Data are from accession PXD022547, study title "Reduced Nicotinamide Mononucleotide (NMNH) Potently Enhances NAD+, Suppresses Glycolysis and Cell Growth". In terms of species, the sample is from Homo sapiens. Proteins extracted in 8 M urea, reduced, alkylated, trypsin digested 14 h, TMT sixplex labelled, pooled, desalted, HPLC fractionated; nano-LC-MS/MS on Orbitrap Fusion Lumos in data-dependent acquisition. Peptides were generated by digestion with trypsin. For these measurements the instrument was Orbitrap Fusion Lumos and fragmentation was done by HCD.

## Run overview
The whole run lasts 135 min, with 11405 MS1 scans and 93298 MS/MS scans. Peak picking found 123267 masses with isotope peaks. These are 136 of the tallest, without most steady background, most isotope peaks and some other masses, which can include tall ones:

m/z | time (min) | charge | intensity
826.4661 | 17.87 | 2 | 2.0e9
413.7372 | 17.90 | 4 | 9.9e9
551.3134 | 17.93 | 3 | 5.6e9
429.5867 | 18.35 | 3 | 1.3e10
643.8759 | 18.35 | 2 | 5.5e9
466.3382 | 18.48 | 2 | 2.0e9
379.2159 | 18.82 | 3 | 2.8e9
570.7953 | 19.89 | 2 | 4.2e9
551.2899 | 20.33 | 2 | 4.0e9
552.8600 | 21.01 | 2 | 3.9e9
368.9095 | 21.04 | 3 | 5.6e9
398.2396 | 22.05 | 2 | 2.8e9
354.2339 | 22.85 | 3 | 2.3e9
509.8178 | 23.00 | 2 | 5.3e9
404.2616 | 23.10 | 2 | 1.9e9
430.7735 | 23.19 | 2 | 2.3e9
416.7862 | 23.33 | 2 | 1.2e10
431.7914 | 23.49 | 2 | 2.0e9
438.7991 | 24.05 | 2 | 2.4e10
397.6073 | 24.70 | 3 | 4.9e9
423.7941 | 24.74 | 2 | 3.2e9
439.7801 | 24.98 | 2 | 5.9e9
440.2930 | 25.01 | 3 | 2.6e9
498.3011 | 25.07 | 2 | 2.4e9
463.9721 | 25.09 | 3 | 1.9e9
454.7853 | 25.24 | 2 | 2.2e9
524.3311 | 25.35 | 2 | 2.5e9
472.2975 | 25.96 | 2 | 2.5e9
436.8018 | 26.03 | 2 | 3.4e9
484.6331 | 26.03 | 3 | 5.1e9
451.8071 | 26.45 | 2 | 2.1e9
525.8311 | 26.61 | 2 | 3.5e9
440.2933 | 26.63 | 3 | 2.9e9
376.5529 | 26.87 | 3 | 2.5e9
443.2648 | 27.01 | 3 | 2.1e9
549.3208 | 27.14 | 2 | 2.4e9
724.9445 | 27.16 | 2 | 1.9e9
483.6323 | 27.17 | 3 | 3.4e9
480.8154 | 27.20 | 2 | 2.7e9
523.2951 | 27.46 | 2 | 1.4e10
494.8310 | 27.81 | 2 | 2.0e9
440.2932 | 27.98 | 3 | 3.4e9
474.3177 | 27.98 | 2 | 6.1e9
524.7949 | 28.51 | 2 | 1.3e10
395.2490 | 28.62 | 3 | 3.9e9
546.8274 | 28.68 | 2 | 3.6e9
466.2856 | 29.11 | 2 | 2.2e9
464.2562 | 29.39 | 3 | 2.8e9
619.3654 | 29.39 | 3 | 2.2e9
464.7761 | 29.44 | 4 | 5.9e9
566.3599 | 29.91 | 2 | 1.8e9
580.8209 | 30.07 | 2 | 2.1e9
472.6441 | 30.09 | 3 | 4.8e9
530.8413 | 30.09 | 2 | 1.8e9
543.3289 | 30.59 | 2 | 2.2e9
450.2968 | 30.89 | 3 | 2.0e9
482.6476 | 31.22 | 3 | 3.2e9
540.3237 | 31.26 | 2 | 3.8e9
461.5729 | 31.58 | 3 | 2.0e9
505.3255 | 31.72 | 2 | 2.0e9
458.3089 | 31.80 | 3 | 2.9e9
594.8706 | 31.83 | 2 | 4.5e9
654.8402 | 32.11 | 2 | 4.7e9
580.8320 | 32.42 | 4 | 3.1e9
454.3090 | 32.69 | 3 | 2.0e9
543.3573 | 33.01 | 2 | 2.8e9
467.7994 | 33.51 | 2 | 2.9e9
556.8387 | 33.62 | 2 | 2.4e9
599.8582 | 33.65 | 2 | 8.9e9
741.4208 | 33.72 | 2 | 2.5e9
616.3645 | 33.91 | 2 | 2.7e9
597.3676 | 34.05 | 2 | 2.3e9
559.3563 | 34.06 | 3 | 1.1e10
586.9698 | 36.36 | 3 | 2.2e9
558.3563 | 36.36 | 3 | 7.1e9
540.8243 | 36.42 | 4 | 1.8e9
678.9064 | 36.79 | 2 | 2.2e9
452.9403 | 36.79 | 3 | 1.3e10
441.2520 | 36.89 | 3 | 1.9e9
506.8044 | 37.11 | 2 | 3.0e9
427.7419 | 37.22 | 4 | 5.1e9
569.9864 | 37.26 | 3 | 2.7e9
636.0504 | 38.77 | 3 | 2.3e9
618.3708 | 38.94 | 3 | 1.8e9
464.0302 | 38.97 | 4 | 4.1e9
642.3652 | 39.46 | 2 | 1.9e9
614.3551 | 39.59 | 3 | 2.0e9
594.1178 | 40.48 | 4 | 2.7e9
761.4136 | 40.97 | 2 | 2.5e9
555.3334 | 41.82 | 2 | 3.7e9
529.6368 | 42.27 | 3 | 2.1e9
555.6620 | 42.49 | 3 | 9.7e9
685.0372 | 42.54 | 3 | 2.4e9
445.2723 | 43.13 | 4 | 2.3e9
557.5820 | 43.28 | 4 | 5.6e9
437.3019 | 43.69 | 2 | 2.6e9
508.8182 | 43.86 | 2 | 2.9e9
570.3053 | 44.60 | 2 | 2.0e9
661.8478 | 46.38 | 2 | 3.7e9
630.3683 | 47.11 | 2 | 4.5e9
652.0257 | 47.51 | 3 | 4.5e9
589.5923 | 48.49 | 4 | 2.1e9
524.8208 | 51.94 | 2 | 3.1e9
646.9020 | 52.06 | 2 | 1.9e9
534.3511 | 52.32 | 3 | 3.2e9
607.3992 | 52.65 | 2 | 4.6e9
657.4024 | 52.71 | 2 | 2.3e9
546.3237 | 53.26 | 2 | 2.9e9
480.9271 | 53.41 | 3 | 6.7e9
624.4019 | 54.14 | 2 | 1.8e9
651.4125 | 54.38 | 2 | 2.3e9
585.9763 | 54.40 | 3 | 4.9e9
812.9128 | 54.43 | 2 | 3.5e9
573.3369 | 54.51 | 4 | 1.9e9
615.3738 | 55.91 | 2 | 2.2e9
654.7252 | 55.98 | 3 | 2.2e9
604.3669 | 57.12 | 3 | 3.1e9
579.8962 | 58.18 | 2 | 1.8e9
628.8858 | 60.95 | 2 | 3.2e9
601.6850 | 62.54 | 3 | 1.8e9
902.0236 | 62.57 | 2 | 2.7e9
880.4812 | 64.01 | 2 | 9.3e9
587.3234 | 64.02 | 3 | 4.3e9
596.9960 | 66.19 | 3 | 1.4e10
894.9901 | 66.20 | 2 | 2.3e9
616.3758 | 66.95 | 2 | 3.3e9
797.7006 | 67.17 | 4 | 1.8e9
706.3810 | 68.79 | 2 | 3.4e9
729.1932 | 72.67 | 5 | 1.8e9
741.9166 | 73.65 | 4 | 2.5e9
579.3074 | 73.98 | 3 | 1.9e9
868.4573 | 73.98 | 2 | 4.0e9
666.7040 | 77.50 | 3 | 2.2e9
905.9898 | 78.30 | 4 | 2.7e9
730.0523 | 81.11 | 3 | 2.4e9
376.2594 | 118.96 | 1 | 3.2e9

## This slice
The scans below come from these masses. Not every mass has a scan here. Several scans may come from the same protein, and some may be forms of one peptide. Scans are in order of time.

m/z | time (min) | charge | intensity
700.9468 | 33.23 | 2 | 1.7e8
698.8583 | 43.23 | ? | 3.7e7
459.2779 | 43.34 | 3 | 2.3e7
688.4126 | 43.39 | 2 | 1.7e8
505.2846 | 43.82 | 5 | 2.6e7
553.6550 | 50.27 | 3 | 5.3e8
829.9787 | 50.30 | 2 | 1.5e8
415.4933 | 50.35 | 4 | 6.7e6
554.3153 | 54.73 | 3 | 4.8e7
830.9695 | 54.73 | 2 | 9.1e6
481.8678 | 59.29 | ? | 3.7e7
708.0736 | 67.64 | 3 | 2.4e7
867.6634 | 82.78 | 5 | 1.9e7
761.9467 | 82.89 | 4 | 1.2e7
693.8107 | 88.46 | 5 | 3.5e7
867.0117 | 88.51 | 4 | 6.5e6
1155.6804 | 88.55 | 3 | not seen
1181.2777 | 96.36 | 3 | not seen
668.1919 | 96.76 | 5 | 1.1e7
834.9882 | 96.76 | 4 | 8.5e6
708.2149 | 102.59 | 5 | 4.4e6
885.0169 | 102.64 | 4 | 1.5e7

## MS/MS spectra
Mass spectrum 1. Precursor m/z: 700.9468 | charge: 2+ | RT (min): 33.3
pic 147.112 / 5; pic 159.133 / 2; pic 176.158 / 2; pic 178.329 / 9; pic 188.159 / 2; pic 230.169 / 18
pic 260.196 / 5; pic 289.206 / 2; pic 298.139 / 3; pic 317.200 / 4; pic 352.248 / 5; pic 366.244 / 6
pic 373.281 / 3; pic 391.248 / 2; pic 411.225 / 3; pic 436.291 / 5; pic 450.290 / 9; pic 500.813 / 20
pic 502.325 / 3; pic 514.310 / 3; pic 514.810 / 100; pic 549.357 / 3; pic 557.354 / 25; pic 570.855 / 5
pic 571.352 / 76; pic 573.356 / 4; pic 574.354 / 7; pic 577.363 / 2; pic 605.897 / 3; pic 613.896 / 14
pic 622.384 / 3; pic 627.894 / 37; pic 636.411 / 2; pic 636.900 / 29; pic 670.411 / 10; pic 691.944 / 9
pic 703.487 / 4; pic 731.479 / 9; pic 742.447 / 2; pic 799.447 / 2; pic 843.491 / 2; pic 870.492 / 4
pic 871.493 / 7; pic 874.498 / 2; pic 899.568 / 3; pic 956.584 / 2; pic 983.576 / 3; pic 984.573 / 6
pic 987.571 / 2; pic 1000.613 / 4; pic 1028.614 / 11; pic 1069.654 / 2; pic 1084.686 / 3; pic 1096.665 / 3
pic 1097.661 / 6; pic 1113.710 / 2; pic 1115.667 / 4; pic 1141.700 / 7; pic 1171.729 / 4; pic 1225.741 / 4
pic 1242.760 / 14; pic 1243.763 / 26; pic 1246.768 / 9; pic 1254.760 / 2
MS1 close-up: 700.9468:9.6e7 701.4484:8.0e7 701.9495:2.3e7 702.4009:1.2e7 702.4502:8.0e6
Peak annotations: no assignments
Sequences that fit: unassigned

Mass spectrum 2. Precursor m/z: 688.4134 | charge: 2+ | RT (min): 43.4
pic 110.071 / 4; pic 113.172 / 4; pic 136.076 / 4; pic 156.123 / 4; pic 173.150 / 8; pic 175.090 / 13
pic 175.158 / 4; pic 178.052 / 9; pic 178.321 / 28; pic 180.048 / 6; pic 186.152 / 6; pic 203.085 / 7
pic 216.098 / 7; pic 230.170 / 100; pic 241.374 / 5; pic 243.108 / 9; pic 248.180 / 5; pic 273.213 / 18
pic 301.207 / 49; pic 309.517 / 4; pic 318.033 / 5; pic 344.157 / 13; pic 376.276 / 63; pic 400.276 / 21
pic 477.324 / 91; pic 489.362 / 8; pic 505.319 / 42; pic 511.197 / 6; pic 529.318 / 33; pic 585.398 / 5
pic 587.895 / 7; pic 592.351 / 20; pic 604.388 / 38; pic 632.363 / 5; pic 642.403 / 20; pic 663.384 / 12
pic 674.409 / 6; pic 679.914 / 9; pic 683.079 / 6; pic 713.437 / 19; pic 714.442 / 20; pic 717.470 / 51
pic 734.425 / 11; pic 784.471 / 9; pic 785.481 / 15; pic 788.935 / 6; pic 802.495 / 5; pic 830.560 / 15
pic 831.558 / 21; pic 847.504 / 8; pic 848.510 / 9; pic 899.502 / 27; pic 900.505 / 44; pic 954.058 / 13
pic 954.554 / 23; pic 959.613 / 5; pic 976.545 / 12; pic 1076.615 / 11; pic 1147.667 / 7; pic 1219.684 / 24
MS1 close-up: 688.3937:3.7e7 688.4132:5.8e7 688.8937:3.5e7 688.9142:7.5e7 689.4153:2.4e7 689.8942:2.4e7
Peak annotations: y(1) 376.276, y(2) 477.324, y(3) 592.351, y(4) 663.384, y(5) 734.425, y(6) 847.504, y(7) 976.545, b(1) 301.207, b(2) 400.276, b(3) 529.318, b(4) 642.403, b(5) 713.437, b(6) 784.471, b(7) 899.502, a(1) 273.213, whole tag 230.170
Sequences that fit:
#1 [+229.1629]-AVELAAN[+0.9840]TK[+229.1629] [0.99]

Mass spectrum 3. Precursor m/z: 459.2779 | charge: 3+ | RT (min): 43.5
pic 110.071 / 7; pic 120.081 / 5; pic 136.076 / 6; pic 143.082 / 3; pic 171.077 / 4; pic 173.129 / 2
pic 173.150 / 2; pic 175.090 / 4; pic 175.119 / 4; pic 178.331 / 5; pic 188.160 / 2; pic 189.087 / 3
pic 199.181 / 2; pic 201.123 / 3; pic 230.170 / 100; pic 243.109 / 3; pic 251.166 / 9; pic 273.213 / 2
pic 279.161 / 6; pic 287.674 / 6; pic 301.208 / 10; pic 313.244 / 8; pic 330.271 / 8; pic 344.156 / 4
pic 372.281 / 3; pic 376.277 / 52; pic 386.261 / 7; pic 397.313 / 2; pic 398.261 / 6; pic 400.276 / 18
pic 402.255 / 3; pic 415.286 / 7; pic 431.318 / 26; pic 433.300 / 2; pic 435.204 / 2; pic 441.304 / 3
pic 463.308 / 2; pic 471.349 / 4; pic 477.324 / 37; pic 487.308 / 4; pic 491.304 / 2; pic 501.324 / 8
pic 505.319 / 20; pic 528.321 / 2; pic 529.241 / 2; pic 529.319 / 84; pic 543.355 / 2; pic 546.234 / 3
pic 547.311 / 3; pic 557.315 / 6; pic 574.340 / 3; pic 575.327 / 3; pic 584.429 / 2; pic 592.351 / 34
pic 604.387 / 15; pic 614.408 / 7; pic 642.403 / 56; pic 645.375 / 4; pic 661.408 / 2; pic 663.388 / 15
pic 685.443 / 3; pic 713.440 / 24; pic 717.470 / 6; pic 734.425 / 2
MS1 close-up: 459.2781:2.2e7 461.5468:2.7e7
Same neutral mass as scan 2, at another charge and at about the same time. The peaks in common include that scan's b(3), b(4), b(5), y(1), y(2), y(3), y(4) and y(5).
Peak annotations: y(1) 376.277, y(2) 477.324, y(3) 592.351, y(4) 663.388, y(5) 734.425, b(1) 301.208, b(2) 400.276, b(3) 529.319, b(4) 642.403, b(5) 713.440, y(3)-H2O 574.340, y(3)-NH3 575.327, y(3)-H2O++ 287.674, y(4)-H2O 645.375, a(1) 273.213, a(2) 372.281, a(3) 501.324, a(4) 614.408, a(5) 685.443, AA internal 143.082, whole tag 230.170
Sequences that fit:
#1 [+229.1629]-AVELAAN[+0.9840]TK[+229.1629] [0.99]

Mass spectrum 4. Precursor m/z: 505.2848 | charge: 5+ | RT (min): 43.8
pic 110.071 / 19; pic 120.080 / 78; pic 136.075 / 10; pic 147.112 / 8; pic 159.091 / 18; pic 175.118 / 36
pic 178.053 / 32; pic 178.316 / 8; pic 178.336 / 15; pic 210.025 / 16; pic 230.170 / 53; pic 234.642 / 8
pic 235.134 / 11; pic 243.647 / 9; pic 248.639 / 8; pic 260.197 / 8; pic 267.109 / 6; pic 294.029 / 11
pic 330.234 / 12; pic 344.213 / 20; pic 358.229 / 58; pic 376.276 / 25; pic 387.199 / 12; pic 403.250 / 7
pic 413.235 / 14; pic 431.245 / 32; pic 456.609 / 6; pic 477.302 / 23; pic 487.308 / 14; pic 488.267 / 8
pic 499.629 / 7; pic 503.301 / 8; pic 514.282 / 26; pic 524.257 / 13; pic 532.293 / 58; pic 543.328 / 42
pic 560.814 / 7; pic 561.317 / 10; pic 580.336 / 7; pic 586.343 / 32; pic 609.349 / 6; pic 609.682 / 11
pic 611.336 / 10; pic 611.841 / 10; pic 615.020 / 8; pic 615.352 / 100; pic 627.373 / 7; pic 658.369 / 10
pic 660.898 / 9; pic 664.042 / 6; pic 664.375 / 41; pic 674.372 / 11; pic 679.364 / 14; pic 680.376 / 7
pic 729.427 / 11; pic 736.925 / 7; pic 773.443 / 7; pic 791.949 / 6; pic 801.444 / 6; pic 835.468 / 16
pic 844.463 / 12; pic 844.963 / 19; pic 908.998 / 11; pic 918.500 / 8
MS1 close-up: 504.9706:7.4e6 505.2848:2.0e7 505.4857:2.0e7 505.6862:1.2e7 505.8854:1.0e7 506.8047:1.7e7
Peak annotations: y(1) 175.118, y(3) 387.199, y(4) 524.257, y(7)+++ 456.609, y(9)+++ 543.328, y(10)+++ 586.343, y(11)+++ 615.352, y(12)+++ 664.375, b(1) 344.213, b(2) 431.245, b(3) 532.293, b(4) 679.364, b(2)-H2O 413.235, b(3)-H2O 514.282, a(2) 403.250, EH internal 267.109, K[+229.1629]E internal 487.308, immonium H 110.071, immonium F 120.080, whole tag 230.170
Sequences that fit:
#1 [+229.1629]-NSTFSEIFK[+229.1629]K[+229.1629]EHPDR [0.99]

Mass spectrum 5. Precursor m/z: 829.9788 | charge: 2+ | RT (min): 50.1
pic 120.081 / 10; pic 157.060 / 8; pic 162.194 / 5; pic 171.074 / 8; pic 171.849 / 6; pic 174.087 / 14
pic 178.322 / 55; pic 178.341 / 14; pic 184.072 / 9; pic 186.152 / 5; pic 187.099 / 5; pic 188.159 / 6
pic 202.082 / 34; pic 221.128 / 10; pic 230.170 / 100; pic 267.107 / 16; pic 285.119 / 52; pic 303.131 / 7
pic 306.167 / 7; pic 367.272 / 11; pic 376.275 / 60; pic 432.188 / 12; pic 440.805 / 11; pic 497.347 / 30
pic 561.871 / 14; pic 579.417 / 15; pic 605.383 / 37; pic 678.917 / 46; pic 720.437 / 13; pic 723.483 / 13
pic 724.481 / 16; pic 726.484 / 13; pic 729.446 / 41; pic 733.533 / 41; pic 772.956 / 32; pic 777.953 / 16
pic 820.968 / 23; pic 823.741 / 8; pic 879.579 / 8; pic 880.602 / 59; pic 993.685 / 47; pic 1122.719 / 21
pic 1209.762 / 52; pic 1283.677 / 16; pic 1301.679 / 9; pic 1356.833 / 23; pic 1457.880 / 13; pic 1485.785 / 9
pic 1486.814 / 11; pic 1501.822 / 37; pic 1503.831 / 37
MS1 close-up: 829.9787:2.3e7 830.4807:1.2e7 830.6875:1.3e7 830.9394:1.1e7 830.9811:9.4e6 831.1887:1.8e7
Peak annotations: y(1) 376.275, y(2) 733.533, y(3) 880.602, y(4) 993.685, y(5) 1122.719, y(5)++ 561.871, y(6) 1209.762, y(6)++ 605.383, y(7) 1356.833, y(7)++ 678.917, y(8) 1457.880, y(8)++ 729.446, y(9)++ 772.956, b(2) 202.082, b(3) 303.131, b(9) 1283.677, y(8)-H2O++ 720.437, b(2)-H2O 184.072, b(3)-H2O 285.119, b(4)-H2O 432.188, a(2) 174.087, precursor-H2O++ 820.968, immonium F 120.081, whole tag 230.170
Sequences that fit:
#1 NSTFSEIFK[+229.1629]K[+229.1629] [0.99]

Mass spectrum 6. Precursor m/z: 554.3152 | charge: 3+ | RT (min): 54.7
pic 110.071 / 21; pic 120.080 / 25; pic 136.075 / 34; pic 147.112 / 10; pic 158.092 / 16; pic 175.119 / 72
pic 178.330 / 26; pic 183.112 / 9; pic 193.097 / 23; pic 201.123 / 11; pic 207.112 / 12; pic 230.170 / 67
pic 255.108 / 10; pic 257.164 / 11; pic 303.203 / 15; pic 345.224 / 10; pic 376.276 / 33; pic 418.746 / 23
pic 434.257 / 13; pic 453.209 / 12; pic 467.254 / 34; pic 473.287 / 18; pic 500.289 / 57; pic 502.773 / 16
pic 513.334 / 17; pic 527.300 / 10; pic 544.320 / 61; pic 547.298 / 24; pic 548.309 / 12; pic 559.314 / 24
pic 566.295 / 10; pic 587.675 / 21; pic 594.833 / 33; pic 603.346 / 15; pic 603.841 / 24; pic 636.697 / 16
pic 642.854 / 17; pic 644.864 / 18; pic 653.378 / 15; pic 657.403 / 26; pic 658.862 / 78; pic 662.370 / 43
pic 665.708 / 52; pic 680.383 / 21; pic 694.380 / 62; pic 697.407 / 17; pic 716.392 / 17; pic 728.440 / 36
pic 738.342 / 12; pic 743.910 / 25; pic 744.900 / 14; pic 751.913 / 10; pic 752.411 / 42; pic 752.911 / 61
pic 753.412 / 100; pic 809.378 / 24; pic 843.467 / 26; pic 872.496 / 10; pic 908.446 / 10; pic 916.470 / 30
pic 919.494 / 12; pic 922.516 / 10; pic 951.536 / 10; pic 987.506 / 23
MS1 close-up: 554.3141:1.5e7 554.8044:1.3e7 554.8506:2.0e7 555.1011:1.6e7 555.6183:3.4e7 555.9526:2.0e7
Peak annotations: y(1) 175.119, y(3) 345.224, y(4) 473.287, y(5) 544.320, y(6) 657.403, y(7) 728.440, y(8) 843.467, y(9)++ 500.289, y(12)++ 642.854, b(2) 434.257, b(4) 662.370, b(6)++ 467.254, b(7)++ 502.773, b(8)++ 559.314, b(9)++ 594.833, b(10)++ 658.862, b(11)++ 694.380, b(12)++ 743.910, y(1)-NH3 158.092, y(2)-NH3 257.164, b(6)-NH3 916.470, b(7)-NH3 987.506, precursor-H2O+++ 548.309, immonium F 120.080, whole tag 230.170
Sequences that fit:
#1 [+229.1629]-FGIDRDAIAQAVR [0.99]

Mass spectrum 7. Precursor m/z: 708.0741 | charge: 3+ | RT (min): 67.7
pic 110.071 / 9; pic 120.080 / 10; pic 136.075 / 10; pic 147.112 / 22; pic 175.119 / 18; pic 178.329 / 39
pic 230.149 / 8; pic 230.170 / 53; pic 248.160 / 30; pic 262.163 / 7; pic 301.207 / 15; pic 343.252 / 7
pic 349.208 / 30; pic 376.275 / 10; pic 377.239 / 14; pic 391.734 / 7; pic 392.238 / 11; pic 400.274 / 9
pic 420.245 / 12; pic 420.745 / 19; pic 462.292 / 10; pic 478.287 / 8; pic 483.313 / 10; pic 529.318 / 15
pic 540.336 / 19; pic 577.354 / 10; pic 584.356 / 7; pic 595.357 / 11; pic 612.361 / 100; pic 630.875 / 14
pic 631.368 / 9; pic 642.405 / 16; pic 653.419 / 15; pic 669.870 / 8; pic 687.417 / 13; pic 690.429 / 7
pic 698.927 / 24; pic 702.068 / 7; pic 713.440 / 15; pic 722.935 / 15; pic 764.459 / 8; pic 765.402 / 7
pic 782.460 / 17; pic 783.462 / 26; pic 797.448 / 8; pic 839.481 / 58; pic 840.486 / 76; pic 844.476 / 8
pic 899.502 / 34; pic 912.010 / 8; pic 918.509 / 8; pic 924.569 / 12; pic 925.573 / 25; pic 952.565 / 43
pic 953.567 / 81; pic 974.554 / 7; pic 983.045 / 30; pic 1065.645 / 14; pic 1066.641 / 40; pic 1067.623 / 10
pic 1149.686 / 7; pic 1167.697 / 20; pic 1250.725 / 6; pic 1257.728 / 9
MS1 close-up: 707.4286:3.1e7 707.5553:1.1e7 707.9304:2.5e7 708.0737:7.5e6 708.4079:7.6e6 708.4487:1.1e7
Relative to scan 2, this peptide measures about 746.39 Da heavier. The peaks in common include that scan's b(1), b(2), b(3), b(4), b(5) and b(7).
Peak annotations: y(1) 175.119, y(6) 765.402, y(8)++ 612.361, y(9)++ 669.870, y(12)++ 797.448, b(1) 301.207, b(2) 400.274, b(3) 529.318, b(4) 642.405, b(5) 713.440, b(7) 899.502, b(11)++ 764.459, b(12)++ 844.476, b(14)++ 974.554, precursor-H2O+++ 702.068, immonium F 120.080, whole tag 230.170
Sequences that fit:
#1 [+229.1629]-AVELAAN[+0.9840]TK[+229.1629]GIC[+57.0215]FIR [0.99]

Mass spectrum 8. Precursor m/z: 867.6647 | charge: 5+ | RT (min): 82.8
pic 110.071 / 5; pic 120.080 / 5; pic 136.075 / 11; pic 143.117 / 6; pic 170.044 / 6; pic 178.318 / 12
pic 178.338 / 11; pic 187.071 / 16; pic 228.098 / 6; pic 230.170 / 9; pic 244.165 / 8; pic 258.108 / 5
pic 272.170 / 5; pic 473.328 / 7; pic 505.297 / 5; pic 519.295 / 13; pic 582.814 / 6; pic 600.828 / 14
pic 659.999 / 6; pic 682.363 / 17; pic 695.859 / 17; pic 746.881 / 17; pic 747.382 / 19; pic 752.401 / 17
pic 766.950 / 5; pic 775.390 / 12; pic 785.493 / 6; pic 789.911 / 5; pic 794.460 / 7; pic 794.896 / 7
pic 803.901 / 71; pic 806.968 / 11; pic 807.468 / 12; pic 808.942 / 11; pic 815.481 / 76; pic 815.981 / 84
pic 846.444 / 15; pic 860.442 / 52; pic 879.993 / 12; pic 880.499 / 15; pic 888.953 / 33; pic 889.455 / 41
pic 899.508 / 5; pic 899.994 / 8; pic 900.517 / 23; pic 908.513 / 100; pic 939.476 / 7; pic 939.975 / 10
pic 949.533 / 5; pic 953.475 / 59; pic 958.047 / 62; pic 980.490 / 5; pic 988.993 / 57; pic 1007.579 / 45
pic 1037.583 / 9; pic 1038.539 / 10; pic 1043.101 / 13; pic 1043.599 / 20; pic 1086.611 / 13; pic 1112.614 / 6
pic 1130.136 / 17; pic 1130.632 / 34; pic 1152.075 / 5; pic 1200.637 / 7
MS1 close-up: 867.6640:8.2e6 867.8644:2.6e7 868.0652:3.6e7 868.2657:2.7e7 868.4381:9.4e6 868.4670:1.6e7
Peak annotations: y(2) 272.170, y(14)++ 766.950, y(15)++ 815.481, y(16)++ 879.993, y(17)++ 908.513, y(18)++ 958.047, y(19)++ 1007.579, y(20)++ 1043.101, y(21)++ 1086.611, y(22)++ 1130.136, b(5) 785.493, b(6) 900.517, b(7) 1037.583, b(7)++ 519.295, b(8) 1200.637, b(8)++ 600.828, b(9)++ 682.363, b(10)++ 746.881, b(11)++ 775.390, b(12)++ 803.901, b(13)++ 860.442, b(14)++ 888.953, b(15)++ 953.475, b(16)++ 988.993, b(17)++ 1038.539, y(7)-NH3 794.460, y(15)-NH3++ 806.968, y(17)-H2O++ 899.508, y(17)-NH3++ 899.994, y(18)-NH3++ 949.533, b(12)-H2O++ 794.896, b(20)-H2O++ 1152.075, EG internal 187.071, GEA internal 258.108, immonium H 110.071, immonium Y 136.075, whole tag 230.170, b(10)++ M+1 747.382, y(15)-NH3++ M+1 807.468, y(15)++ M+1 815.981, y(16)++ M+1 880.499, b(14)++ M+1 889.455, y(20)++ M+1 1043.599, y(22)++ M+1 1130.632
Sequences that fit:
#1 [+229.1629]-ILTVEDHYYEGGIGEAVSSAVVGEPGITVTHLAVNRVPR [0.99]

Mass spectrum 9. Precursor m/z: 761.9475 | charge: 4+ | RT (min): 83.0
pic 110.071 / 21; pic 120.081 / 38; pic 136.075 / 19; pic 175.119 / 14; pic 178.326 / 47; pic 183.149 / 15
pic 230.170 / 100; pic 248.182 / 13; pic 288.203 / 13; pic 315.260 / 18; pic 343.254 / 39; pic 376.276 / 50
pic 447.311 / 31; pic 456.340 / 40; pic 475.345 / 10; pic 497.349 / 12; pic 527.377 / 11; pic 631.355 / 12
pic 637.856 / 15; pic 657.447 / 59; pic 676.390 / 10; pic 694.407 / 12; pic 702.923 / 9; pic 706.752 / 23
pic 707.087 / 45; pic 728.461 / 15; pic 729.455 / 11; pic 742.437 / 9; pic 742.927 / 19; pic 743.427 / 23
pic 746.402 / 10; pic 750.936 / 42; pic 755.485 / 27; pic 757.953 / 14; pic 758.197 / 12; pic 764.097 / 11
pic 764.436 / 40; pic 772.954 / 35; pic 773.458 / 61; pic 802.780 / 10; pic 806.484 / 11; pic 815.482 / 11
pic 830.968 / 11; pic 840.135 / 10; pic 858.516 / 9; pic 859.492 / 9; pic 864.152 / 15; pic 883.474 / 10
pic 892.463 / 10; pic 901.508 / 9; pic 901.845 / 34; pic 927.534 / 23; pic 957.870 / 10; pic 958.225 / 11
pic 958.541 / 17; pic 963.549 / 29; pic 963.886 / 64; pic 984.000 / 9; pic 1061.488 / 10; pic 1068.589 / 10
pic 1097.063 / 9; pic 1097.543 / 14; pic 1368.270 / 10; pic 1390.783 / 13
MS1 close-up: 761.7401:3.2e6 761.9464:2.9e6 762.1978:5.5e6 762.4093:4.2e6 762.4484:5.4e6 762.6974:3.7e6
Relative to scan 5, this peptide measures about 1385.82 Da heavier. The peaks in common include that scan's y(1), y(8)++ and y(9)++.
Peak annotations: y(1) 376.276, y(4)++ 497.349, y(8)++ 729.455, y(9)++ 772.954, y(12)+++ 706.752, y(14)+++ 764.097, y(16)+++ 840.135, y(18)+++ 901.508, y(18)++++ 676.390, b(1) 343.254, b(2) 456.340, b(3) 527.377, b(5) 755.485, b(7) 927.534, b(10)++ 750.936, y(9)-NH3++ 764.436, b(10)-NH3++ 742.437, a(1) 315.260, immonium F 120.081, whole tag 230.170, y(12)+++ M+1 707.087, y(9)++ M+1 773.458
Sequences that fit:
#1 [+229.1629]-IIALDGDTK[+229.1629]N[+0.9840]STFSEIFK[+229.1629]K[+229.1629] [0.98]

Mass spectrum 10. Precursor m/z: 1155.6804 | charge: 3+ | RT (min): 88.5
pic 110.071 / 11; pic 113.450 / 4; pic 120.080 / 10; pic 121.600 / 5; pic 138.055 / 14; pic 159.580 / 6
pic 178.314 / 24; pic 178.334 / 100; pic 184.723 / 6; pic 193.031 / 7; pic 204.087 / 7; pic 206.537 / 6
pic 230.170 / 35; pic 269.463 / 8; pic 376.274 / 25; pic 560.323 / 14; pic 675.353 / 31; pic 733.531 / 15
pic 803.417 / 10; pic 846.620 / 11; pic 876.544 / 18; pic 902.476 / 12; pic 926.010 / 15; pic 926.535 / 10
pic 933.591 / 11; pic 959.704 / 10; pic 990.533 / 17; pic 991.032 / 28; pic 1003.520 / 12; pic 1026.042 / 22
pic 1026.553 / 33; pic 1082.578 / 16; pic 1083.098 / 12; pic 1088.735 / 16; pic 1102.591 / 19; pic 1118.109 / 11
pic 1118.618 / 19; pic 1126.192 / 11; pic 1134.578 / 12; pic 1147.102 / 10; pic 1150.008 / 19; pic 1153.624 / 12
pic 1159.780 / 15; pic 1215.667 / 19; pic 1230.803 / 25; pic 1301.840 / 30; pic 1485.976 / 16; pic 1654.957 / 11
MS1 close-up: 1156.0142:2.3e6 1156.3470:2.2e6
Peak annotations: y(1) 376.274, y(2) 733.531, y(3) 846.620, y(4) 959.704, y(5) 1088.735, y(6) 1159.780, y(7) 1230.803, y(8) 1301.840, y(10) 1485.976, y(12)++ 876.544, b(3) 560.323, b(4) 675.353, b(5) 803.417, b(6) 902.476, b(7) 1003.520, b(8) 1102.591, b(9) 1215.667, b(16)++ 926.010, b(17)++ 990.533, b(18)++ 1026.042, b(19)++ 1082.578, b(20)++ 1118.109, b(21)++ 1153.624, precursor-NH3+++ 1150.008, immonium H 110.071, whole tag 230.170, b(17)++ M+1 991.032, b(18)++ M+1 1026.553, b(20)++ M+1 1118.618
Sequences that fit:
#1 SK[+229.1629]DDQVTVIGAGVTLHEALAAAELLK[+229.1629]K[+229.1629] [0.98]

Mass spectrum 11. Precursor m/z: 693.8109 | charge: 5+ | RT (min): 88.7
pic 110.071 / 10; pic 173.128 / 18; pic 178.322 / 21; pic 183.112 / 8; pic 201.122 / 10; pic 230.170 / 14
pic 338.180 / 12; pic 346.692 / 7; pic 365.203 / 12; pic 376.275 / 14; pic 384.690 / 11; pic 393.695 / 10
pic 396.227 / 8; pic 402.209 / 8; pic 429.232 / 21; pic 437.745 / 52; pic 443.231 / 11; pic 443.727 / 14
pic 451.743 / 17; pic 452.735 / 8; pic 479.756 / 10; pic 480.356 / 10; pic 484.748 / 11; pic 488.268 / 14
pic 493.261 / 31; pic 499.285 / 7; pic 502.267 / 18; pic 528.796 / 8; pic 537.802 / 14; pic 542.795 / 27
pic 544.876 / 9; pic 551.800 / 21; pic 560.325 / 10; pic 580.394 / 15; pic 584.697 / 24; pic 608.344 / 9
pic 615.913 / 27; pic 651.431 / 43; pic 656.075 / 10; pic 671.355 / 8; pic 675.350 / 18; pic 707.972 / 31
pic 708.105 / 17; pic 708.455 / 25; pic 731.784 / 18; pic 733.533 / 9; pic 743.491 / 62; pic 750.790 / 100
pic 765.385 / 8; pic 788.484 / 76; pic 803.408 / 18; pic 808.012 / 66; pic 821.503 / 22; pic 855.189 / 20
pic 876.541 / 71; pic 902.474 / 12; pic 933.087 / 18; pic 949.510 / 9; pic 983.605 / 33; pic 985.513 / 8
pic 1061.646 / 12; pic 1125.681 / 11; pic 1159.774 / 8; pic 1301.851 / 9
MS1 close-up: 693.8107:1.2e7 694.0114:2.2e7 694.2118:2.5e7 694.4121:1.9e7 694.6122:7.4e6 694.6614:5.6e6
Same neutral mass as scan 10, at another charge and at about the same time. Recurring here: scan 10's b(4), b(5), b(6), y(1), y(2), y(6), y(8) and y(12)++.
Peak annotations: y(1) 376.275, y(2) 733.533, y(4)++ 480.356, y(5)++ 544.876, y(6) 1159.774, y(6)++ 580.394, y(7)++ 615.913, y(8) 1301.851, y(8)++ 651.431, y(9)++ 707.972, y(10)++ 743.491, y(11)++ 808.012, y(12)++ 876.541, y(12)+++ 584.697, y(13)++ 933.087, y(14)++ 983.605, y(14)+++ 656.075, y(16)++ 1061.646, y(16)+++ 708.105, y(17)+++ 731.784, y(18)++ 1125.681, y(18)+++ 750.790, y(19)+++ 788.484, y(20)+++ 821.503, y(21)+++ 855.189, b(3) 560.325, b(4) 675.350, b(4)++ 338.180, b(5) 803.408, b(5)++ 402.209, b(6) 902.474, b(6)++ 451.743, b(7)++ 502.267, b(8)++ 551.800, b(9)++ 608.344, b(5)-NH3++ 393.695, b(6)-NH3++ 443.231, b(7)-H2O 985.513, b(7)-H2O++ 493.261, b(8)-H2O++ 542.795, VT-CO internal 173.128, VT-H2O internal 183.112, VT internal 201.122, immonium H 110.071, whole tag 230.170
Sequences that fit:
#1 SK[+229.1629]DDQVTVIGAGVTLHEALAAAELLK[+229.1629]K[+229.1629] [0.99]

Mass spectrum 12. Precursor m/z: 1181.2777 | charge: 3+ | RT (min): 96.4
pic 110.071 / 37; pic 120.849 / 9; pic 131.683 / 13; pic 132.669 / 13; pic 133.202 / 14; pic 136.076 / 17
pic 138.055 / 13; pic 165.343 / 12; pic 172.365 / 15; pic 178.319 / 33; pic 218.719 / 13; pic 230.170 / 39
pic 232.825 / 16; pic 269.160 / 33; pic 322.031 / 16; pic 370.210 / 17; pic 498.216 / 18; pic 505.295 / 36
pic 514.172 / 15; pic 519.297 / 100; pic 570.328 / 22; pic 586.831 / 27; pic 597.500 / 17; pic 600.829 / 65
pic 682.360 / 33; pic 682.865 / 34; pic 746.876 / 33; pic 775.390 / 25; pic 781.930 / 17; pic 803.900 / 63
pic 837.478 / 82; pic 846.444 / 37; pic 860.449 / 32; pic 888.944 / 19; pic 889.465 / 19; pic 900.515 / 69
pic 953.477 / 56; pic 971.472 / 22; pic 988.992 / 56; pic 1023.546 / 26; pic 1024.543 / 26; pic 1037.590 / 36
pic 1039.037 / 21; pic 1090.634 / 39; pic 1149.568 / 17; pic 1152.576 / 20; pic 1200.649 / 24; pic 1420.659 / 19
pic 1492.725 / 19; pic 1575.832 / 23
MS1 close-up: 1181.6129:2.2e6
Compared with scan 8, this peptide measures about 792.48 Da lighter. The peaks in common include scan 8's b(9)++, b(10)++, b(11)++, b(12)++, b(13)++, b(14)++, b(15)++ and b(16)++.
Peak annotations: y(2) 269.160, y(3) 370.210, y(5) 570.328, y(8) 837.478, y(10) 1023.546, b(6) 900.515, b(7) 1037.590, b(7)++ 519.297, b(8) 1200.649, b(8)++ 600.829, b(9)++ 682.360, b(10) 1492.725, b(10)++ 746.876, b(11)++ 775.390, b(12)++ 803.900, b(13)++ 860.449, b(14)++ 888.944, b(15)++ 953.477, b(16)++ 988.992, immonium H 110.071, immonium Y 136.076, whole tag 230.170, b(9)++ M+1 682.865, y(10) M+1 1024.543
Sequences that fit:
#1 [+229.1629]-ILTVEDHYYEGGIGEAVSSAVVGEPGITVTHL [0.99]

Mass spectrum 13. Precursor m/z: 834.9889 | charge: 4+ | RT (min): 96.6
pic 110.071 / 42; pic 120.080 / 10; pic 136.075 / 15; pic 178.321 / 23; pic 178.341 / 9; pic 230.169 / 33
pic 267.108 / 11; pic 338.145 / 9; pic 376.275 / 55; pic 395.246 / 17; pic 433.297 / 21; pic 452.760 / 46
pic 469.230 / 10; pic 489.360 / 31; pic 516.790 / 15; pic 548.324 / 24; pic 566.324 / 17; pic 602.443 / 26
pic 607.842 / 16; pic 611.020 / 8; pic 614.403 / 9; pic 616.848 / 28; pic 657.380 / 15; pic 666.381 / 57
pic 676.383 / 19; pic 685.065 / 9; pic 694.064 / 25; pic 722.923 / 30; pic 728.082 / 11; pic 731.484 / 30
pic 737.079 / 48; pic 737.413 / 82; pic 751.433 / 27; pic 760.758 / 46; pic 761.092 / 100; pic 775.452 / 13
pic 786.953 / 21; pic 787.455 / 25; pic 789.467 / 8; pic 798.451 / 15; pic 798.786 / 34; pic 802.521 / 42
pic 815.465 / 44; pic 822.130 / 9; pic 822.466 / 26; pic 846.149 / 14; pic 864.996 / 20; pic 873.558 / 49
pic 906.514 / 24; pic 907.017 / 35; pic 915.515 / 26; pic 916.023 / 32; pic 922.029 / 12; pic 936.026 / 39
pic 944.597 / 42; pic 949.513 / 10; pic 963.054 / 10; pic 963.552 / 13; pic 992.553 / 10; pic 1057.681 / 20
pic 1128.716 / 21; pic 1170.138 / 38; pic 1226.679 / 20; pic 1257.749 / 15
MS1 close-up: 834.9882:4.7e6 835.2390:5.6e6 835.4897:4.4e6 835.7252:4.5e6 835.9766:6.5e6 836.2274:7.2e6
Peak annotations: y(1) 376.275, y(2) 489.360, y(3) 602.443, y(4) 731.484, y(5) 802.521, y(6) 873.558, y(7) 944.597, y(8) 1057.681, y(9) 1128.716, y(10) 1257.749, b(3)++ 395.246, b(4)++ 452.760, b(5)++ 516.790, b(6)++ 566.324, b(7)++ 616.848, b(8)++ 666.381, b(9)++ 722.923, b(10)++ 751.433, b(11)++ 786.953, b(12)++ 815.465, b(13)++ 864.996, b(14)++ 915.515, b(16)+++ 694.064, b(17)+++ 737.079, b(18)+++ 760.758, b(19)+++ 798.451, b(20)+++ 822.130, b(7)-H2O++ 607.842, b(8)-H2O++ 657.380, b(14)-H2O++ 906.514, b(15)-H2O++ 963.054, b(15)-NH3++ 963.552, HE internal 267.108, HEA internal 338.145, immonium H 110.071, whole tag 230.169, b(17)+++ M+1 737.413, b(18)+++ M+1 761.092, b(11)++ M+1 787.455, b(19)+++ M+1 798.786, b(20)+++ M+1 822.466, b(14)-H2O++ M+1 907.017, b(14)++ M+1 916.023
Sequences that fit:
#1 [+229.1629]-SK[+229.1629]DDQVTVIGAGVTLHEALAAAELLK[+229.1629] [0.99]

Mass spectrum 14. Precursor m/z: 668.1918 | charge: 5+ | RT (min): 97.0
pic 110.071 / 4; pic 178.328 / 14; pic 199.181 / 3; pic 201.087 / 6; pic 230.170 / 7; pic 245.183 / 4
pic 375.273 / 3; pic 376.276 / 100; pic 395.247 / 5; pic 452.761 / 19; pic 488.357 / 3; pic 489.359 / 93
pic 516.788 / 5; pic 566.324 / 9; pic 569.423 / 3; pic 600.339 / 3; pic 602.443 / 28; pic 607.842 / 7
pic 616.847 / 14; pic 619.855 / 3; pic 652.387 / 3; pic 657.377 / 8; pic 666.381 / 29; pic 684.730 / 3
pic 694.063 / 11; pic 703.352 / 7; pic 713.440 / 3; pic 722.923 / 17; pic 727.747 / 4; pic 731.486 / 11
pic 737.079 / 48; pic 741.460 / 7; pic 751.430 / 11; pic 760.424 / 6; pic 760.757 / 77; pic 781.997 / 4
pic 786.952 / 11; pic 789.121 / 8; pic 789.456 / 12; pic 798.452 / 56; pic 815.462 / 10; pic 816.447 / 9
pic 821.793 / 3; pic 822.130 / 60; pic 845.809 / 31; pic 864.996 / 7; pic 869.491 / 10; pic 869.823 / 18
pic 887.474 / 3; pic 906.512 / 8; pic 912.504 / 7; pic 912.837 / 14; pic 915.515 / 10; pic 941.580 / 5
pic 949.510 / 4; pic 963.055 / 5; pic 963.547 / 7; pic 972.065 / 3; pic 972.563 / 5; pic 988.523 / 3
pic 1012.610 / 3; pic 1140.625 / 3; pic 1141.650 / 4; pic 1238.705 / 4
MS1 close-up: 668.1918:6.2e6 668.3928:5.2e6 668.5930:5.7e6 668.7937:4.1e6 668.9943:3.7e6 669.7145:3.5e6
Same neutral mass as scan 13, in a different charge state and at about the same time. Shared peaks include scan 13's b(17)+++, b(18)+++, b(19)+++, b(20)+++, y(1), y(2), y(3) and y(4).
Peak annotations: y(1) 376.276, y(2) 489.359, y(2)++ 245.183, y(3) 602.443, y(4) 731.486, b(3)++ 395.247, b(4)++ 452.761, b(5)++ 516.788, b(6)++ 566.324, b(7)++ 616.847, b(8)++ 666.381, b(9)++ 722.923, b(10)++ 751.430, b(11)++ 786.952, b(12)++ 815.462, b(13)++ 864.996, b(14)++ 915.515, b(15)++ 972.065, b(16)+++ 694.063, b(17)+++ 737.079, b(18)++ 1140.625, b(18)+++ 760.757, b(19)+++ 798.452, b(20)+++ 822.130, b(21)+++ 845.809, b(22)+++ 869.491, b(23)+++ 912.504, b(7)-H2O++ 607.842, b(8)-H2O++ 657.377, b(14)-H2O++ 906.512, b(15)-H2O++ 963.055, b(15)-NH3++ 963.547, EA internal 201.087, immonium H 110.071, whole tag 230.170, b(22)+++ M+1 869.823, b(23)+++ M+1 912.837, b(15)++ M+1 972.563
Sequences that fit:
#1 [+229.1629]-SK[+229.1629]DDQVTVIGAGVTLHEALAAAELLK[+229.1629] [0.99]

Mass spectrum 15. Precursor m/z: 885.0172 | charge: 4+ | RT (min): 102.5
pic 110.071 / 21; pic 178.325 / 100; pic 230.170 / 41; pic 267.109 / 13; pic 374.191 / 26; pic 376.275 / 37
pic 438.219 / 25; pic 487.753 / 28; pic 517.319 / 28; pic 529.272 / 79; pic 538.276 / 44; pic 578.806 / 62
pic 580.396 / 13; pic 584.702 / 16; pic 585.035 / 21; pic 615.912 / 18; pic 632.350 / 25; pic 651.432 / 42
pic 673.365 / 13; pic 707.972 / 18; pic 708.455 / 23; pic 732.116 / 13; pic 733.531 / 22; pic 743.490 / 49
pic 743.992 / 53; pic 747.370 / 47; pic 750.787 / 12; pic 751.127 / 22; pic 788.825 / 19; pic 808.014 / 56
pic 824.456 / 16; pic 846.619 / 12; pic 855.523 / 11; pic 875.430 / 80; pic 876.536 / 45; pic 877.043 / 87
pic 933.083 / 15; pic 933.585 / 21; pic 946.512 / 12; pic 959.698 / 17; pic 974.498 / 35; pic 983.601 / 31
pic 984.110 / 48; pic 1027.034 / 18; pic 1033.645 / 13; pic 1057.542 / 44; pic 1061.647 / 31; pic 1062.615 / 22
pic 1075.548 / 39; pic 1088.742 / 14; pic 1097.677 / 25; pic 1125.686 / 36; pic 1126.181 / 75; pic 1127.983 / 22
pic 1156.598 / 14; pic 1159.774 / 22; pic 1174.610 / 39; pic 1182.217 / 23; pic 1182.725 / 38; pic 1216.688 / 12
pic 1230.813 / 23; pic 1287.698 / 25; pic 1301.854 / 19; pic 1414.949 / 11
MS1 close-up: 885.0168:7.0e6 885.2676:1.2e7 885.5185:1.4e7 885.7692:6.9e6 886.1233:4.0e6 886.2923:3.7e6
Against scan 10, the neutral mass is about 72.02 Da heavier. The peaks in common include that scan's y(2), y(3), y(4), y(5), y(6), y(7), y(8) and y(12)++. Shifted by that mass: that scan's b(3) to 632.350, b(4) to 747.370, b(5) to 875.430, b(6) to 974.498, b(7) to 1075.548.
Peak annotations: y(1) 376.275, y(2) 733.531, y(3) 846.619, y(4) 959.698, y(5) 1088.742, y(6) 1159.774, y(6)++ 580.396, y(7) 1230.813, y(7)++ 615.912, y(8) 1301.854, y(8)++ 651.432, y(9) 1414.949, y(9)++ 707.972, y(10)++ 743.490, y(11)++ 808.014, y(12)++ 876.536, y(12)+++ 584.702, y(13)++ 933.083, y(14)++ 983.601, y(16)++ 1061.647, y(18)++ 1125.686, y(18)+++ 750.787, y(19)++ 1182.217, b(2) 517.319, b(3) 632.350, b(4) 747.370, b(4)++ 374.191, b(5) 875.430, b(5)++ 438.219, b(6) 974.498, b(6)++ 487.753, b(7) 1075.548, b(7)++ 538.276, b(8) 1174.610, b(9) 1287.698, b(7)-H2O 1057.542, b(7)-H2O++ 529.272, b(8)-H2O 1156.598, b(8)-H2O++ 578.806, HE internal 267.109, immonium H 110.071, whole tag 230.170, y(12)+++ M+1 585.035, y(10)++ M+1 743.992, y(18)+++ M+1 751.127, y(12)++ M+1 877.043, y(13)++ M+1 933.585, y(14)++ M+1 984.110, y(18)++ M+1 1126.181, y(19)++ M+1 1182.725
Sequences that fit:
#1 [+229.1629]-SK[+72.0211]DDQVTVIGAGVTLHEALAAAELLK[+229.1629]K[+229.1629] [0.75]

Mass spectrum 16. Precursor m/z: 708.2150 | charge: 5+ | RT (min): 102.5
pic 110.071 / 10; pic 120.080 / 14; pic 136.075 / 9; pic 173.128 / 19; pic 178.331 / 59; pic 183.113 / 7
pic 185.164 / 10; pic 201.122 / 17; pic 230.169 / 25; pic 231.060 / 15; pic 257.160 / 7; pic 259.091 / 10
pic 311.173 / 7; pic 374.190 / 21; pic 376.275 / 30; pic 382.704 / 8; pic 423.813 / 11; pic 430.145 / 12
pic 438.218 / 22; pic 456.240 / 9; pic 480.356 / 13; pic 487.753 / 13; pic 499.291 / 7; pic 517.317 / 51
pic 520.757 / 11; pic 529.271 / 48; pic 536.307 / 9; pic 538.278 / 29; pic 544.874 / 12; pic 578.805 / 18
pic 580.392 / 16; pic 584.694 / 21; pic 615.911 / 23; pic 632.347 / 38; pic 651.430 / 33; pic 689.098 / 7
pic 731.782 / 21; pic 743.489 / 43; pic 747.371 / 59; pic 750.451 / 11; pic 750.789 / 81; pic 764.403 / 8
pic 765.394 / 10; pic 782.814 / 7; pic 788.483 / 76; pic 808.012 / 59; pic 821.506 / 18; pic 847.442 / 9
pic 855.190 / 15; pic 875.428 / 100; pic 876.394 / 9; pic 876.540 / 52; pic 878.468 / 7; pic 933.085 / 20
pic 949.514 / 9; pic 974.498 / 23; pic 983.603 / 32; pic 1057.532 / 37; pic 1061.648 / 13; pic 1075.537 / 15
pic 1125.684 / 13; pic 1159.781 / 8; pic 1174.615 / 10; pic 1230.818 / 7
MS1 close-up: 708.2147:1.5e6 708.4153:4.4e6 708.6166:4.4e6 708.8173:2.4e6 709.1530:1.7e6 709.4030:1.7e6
Compared with scan 10, the neutral mass is about 72.02 Da heavier. Shared peaks include scan 10's y(1), y(6), y(7) and y(12)++. Shifted by that mass: that scan's b(3) to 632.347, b(4) to 747.371, b(5) to 875.428, b(6) to 974.498, b(7) to 1075.537.
Peak annotations: y(1) 376.275, y(3)++ 423.813, y(4)++ 480.356, y(5)++ 544.874, y(6) 1159.781, y(6)++ 580.392, y(7) 1230.818, y(7)++ 615.911, y(8)++ 651.430, y(10)++ 743.489, y(11)++ 808.012, y(12)++ 876.540, y(12)+++ 584.694, y(13)++ 933.085, y(14)++ 983.603, y(15)+++ 689.098, y(16)++ 1061.648, y(17)+++ 731.782, y(18)++ 1125.684, y(18)+++ 750.789, y(19)+++ 788.483, y(20)+++ 821.506, y(21)+++ 855.190, b(2) 517.317, b(3) 632.347, b(4) 747.371, b(4)++ 374.190, b(5) 875.428, b(5)++ 438.218, b(6) 974.498, b(6)++ 487.753, b(7) 1075.537, b(7)++ 538.278, b(8) 1174.615, b(7)-H2O 1057.532, b(7)-H2O++ 529.271, b(8)-H2O++ 578.805, VT-CO internal 173.128, VT-H2O internal 183.113, VT internal 201.122, DD internal 231.060, immonium H 110.071, whole tag 230.169
Sequences that fit:
#1 [+229.1629]-SK[+72.0211]DDQVTVIGAGVTLHEALAAAELLK[+229.1629]K[+229.1629] [0.75]

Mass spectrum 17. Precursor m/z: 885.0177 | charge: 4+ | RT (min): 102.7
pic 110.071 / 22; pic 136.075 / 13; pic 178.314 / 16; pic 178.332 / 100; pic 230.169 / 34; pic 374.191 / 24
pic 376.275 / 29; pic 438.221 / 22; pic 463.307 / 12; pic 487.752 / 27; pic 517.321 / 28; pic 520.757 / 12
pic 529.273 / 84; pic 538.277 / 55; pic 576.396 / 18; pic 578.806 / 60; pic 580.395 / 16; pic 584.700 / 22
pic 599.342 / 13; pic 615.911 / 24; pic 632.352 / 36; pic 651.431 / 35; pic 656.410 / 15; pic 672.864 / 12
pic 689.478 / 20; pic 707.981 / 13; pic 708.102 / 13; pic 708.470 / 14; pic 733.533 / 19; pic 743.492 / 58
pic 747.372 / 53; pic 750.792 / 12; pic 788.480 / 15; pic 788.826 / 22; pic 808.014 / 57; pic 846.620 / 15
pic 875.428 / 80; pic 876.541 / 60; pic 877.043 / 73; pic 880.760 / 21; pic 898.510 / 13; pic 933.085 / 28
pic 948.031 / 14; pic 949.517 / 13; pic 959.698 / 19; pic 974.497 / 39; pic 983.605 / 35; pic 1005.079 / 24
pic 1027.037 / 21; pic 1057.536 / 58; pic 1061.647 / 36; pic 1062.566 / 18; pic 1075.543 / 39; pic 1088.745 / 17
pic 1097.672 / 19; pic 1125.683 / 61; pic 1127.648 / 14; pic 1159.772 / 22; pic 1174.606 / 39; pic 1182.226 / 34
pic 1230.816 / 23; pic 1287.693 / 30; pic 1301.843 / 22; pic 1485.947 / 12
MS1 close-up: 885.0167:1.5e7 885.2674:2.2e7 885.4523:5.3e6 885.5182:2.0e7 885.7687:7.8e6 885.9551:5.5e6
Against scan 10, the neutral mass is about 72.02 Da heavier. The peaks in common include that scan's y(2), y(3), y(4), y(5), y(6), y(7), y(8) and y(12)++. Moved by the same mass: that scan's b(3) to 632.352, b(4) to 747.372, b(5) to 875.428, b(6) to 974.497, b(7) to 1075.543.
Peak annotations: y(1) 376.275, y(2) 733.533, y(3) 846.620, y(4) 959.698, y(5) 1088.745, y(6) 1159.772, y(6)++ 580.395, y(7) 1230.816, y(7)++ 615.911, y(8) 1301.843, y(8)++ 651.431, y(9)++ 707.981, y(10)++ 743.492, y(11)++ 808.014, y(12)++ 876.541, y(12)+++ 584.700, y(13)++ 933.085, y(14)++ 983.605, y(16)++ 1061.647, y(16)+++ 708.102, y(18)++ 1125.683, y(18)+++ 750.792, y(19)++ 1182.226, y(19)+++ 788.480, b(2) 517.321, b(3) 632.352, b(4) 747.372, b(4)++ 374.191, b(5) 875.428, b(5)++ 438.221, b(6) 974.497, b(6)++ 487.752, b(7) 1075.543, b(7)++ 538.277, b(8) 1174.606, b(9) 1287.693, b(10)++ 672.864, b(7)-H2O 1057.536, b(7)-H2O++ 529.273, b(8)-H2O++ 578.806, precursor-NH3++++ 880.760, immonium H 110.071, whole tag 230.169, y(12)++ M+1 877.043
Sequences that fit:
#1 [+229.1629]-SK[+72.0211]DDQVTVIGAGVTLHEALAAAELLK[+229.1629]K[+229.1629] [0.75]

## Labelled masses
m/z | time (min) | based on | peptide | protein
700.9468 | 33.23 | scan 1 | unknown | -
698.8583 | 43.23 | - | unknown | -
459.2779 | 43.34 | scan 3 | [+229.1629]-AVELAAN[+0.9840]TK[+229.1629] | TKT
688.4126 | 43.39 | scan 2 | [+229.1629]-AVELAAN[+0.9840]TK[+229.1629] | TKT
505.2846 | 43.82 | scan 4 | [+229.1629]-NSTFSEIFK[+229.1629]K[+229.1629]EHPDR | TKT
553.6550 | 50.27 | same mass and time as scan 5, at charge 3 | NSTFSEIFK[+229.1629]K[+229.1629] | TKT
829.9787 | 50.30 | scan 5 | NSTFSEIFK[+229.1629]K[+229.1629] | TKT
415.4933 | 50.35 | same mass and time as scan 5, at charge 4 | NSTFSEIFK[+229.1629]K[+229.1629] | TKT
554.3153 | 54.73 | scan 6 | [+229.1629]-FGIDRDAIAQAVR | TKT
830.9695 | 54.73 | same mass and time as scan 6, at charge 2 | [+229.1629]-FGIDRDAIAQAVR | TKT
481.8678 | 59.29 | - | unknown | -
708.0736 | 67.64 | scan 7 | [+229.1629]-AVELAAN[+0.9840]TK[+229.1629]GIC[+57.0215]FIR | TKT
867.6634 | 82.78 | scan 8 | [+229.1629]-ILTVEDHYYEGGIGEAVSSAVVGEPGITVTHLAVNRVPR | TKT
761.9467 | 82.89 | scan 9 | [+229.1629]-IIALDGDTK[+229.1629]N[+0.9840]STFSEIFK[+229.1629]K[+229.1629] | TKT
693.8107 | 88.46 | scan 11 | SK[+229.1629]DDQVTVIGAGVTLHEALAAAELLK[+229.1629]K[+229.1629] | TKT
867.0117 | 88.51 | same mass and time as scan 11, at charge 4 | SK[+229.1629]DDQVTVIGAGVTLHEALAAAELLK[+229.1629]K[+229.1629] | TKT
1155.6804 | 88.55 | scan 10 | SK[+229.1629]DDQVTVIGAGVTLHEALAAAELLK[+229.1629]K[+229.1629] | TKT
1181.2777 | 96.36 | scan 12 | [+229.1629]-ILTVEDHYYEGGIGEAVSSAVVGEPGITVTHL | TKT
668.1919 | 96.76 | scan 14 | [+229.1629]-SK[+229.1629]DDQVTVIGAGVTLHEALAAAELLK[+229.1629] | TKT
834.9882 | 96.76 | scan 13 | [+229.1629]-SK[+229.1629]DDQVTVIGAGVTLHEALAAAELLK[+229.1629] | TKT
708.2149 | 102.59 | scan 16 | [+229.1629]-SK[+72.0211]DDQVTVIGAGVTLHEALAAAELLK[+229.1629]K[+229.1629] (uncertain) | TKT, if the peptide is right
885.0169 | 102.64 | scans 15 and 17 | [+229.1629]-SK[+72.0211]DDQVTVIGAGVTLHEALAAAELLK[+229.1629]K[+229.1629] (uncertain) | TKT, if the peptide is right

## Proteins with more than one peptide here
- Scans 2, 3, 4, 5, 6, 7, 8, 9, 10, 11, 12, 13 and 14: 10 peptides of Transketolase (TKT, P29401). These scans cover residues 335-358, 457-471, 498-524, 556-594 and 605-617 of its 623 residues. Scans 15, 16 and 17 may belong here too.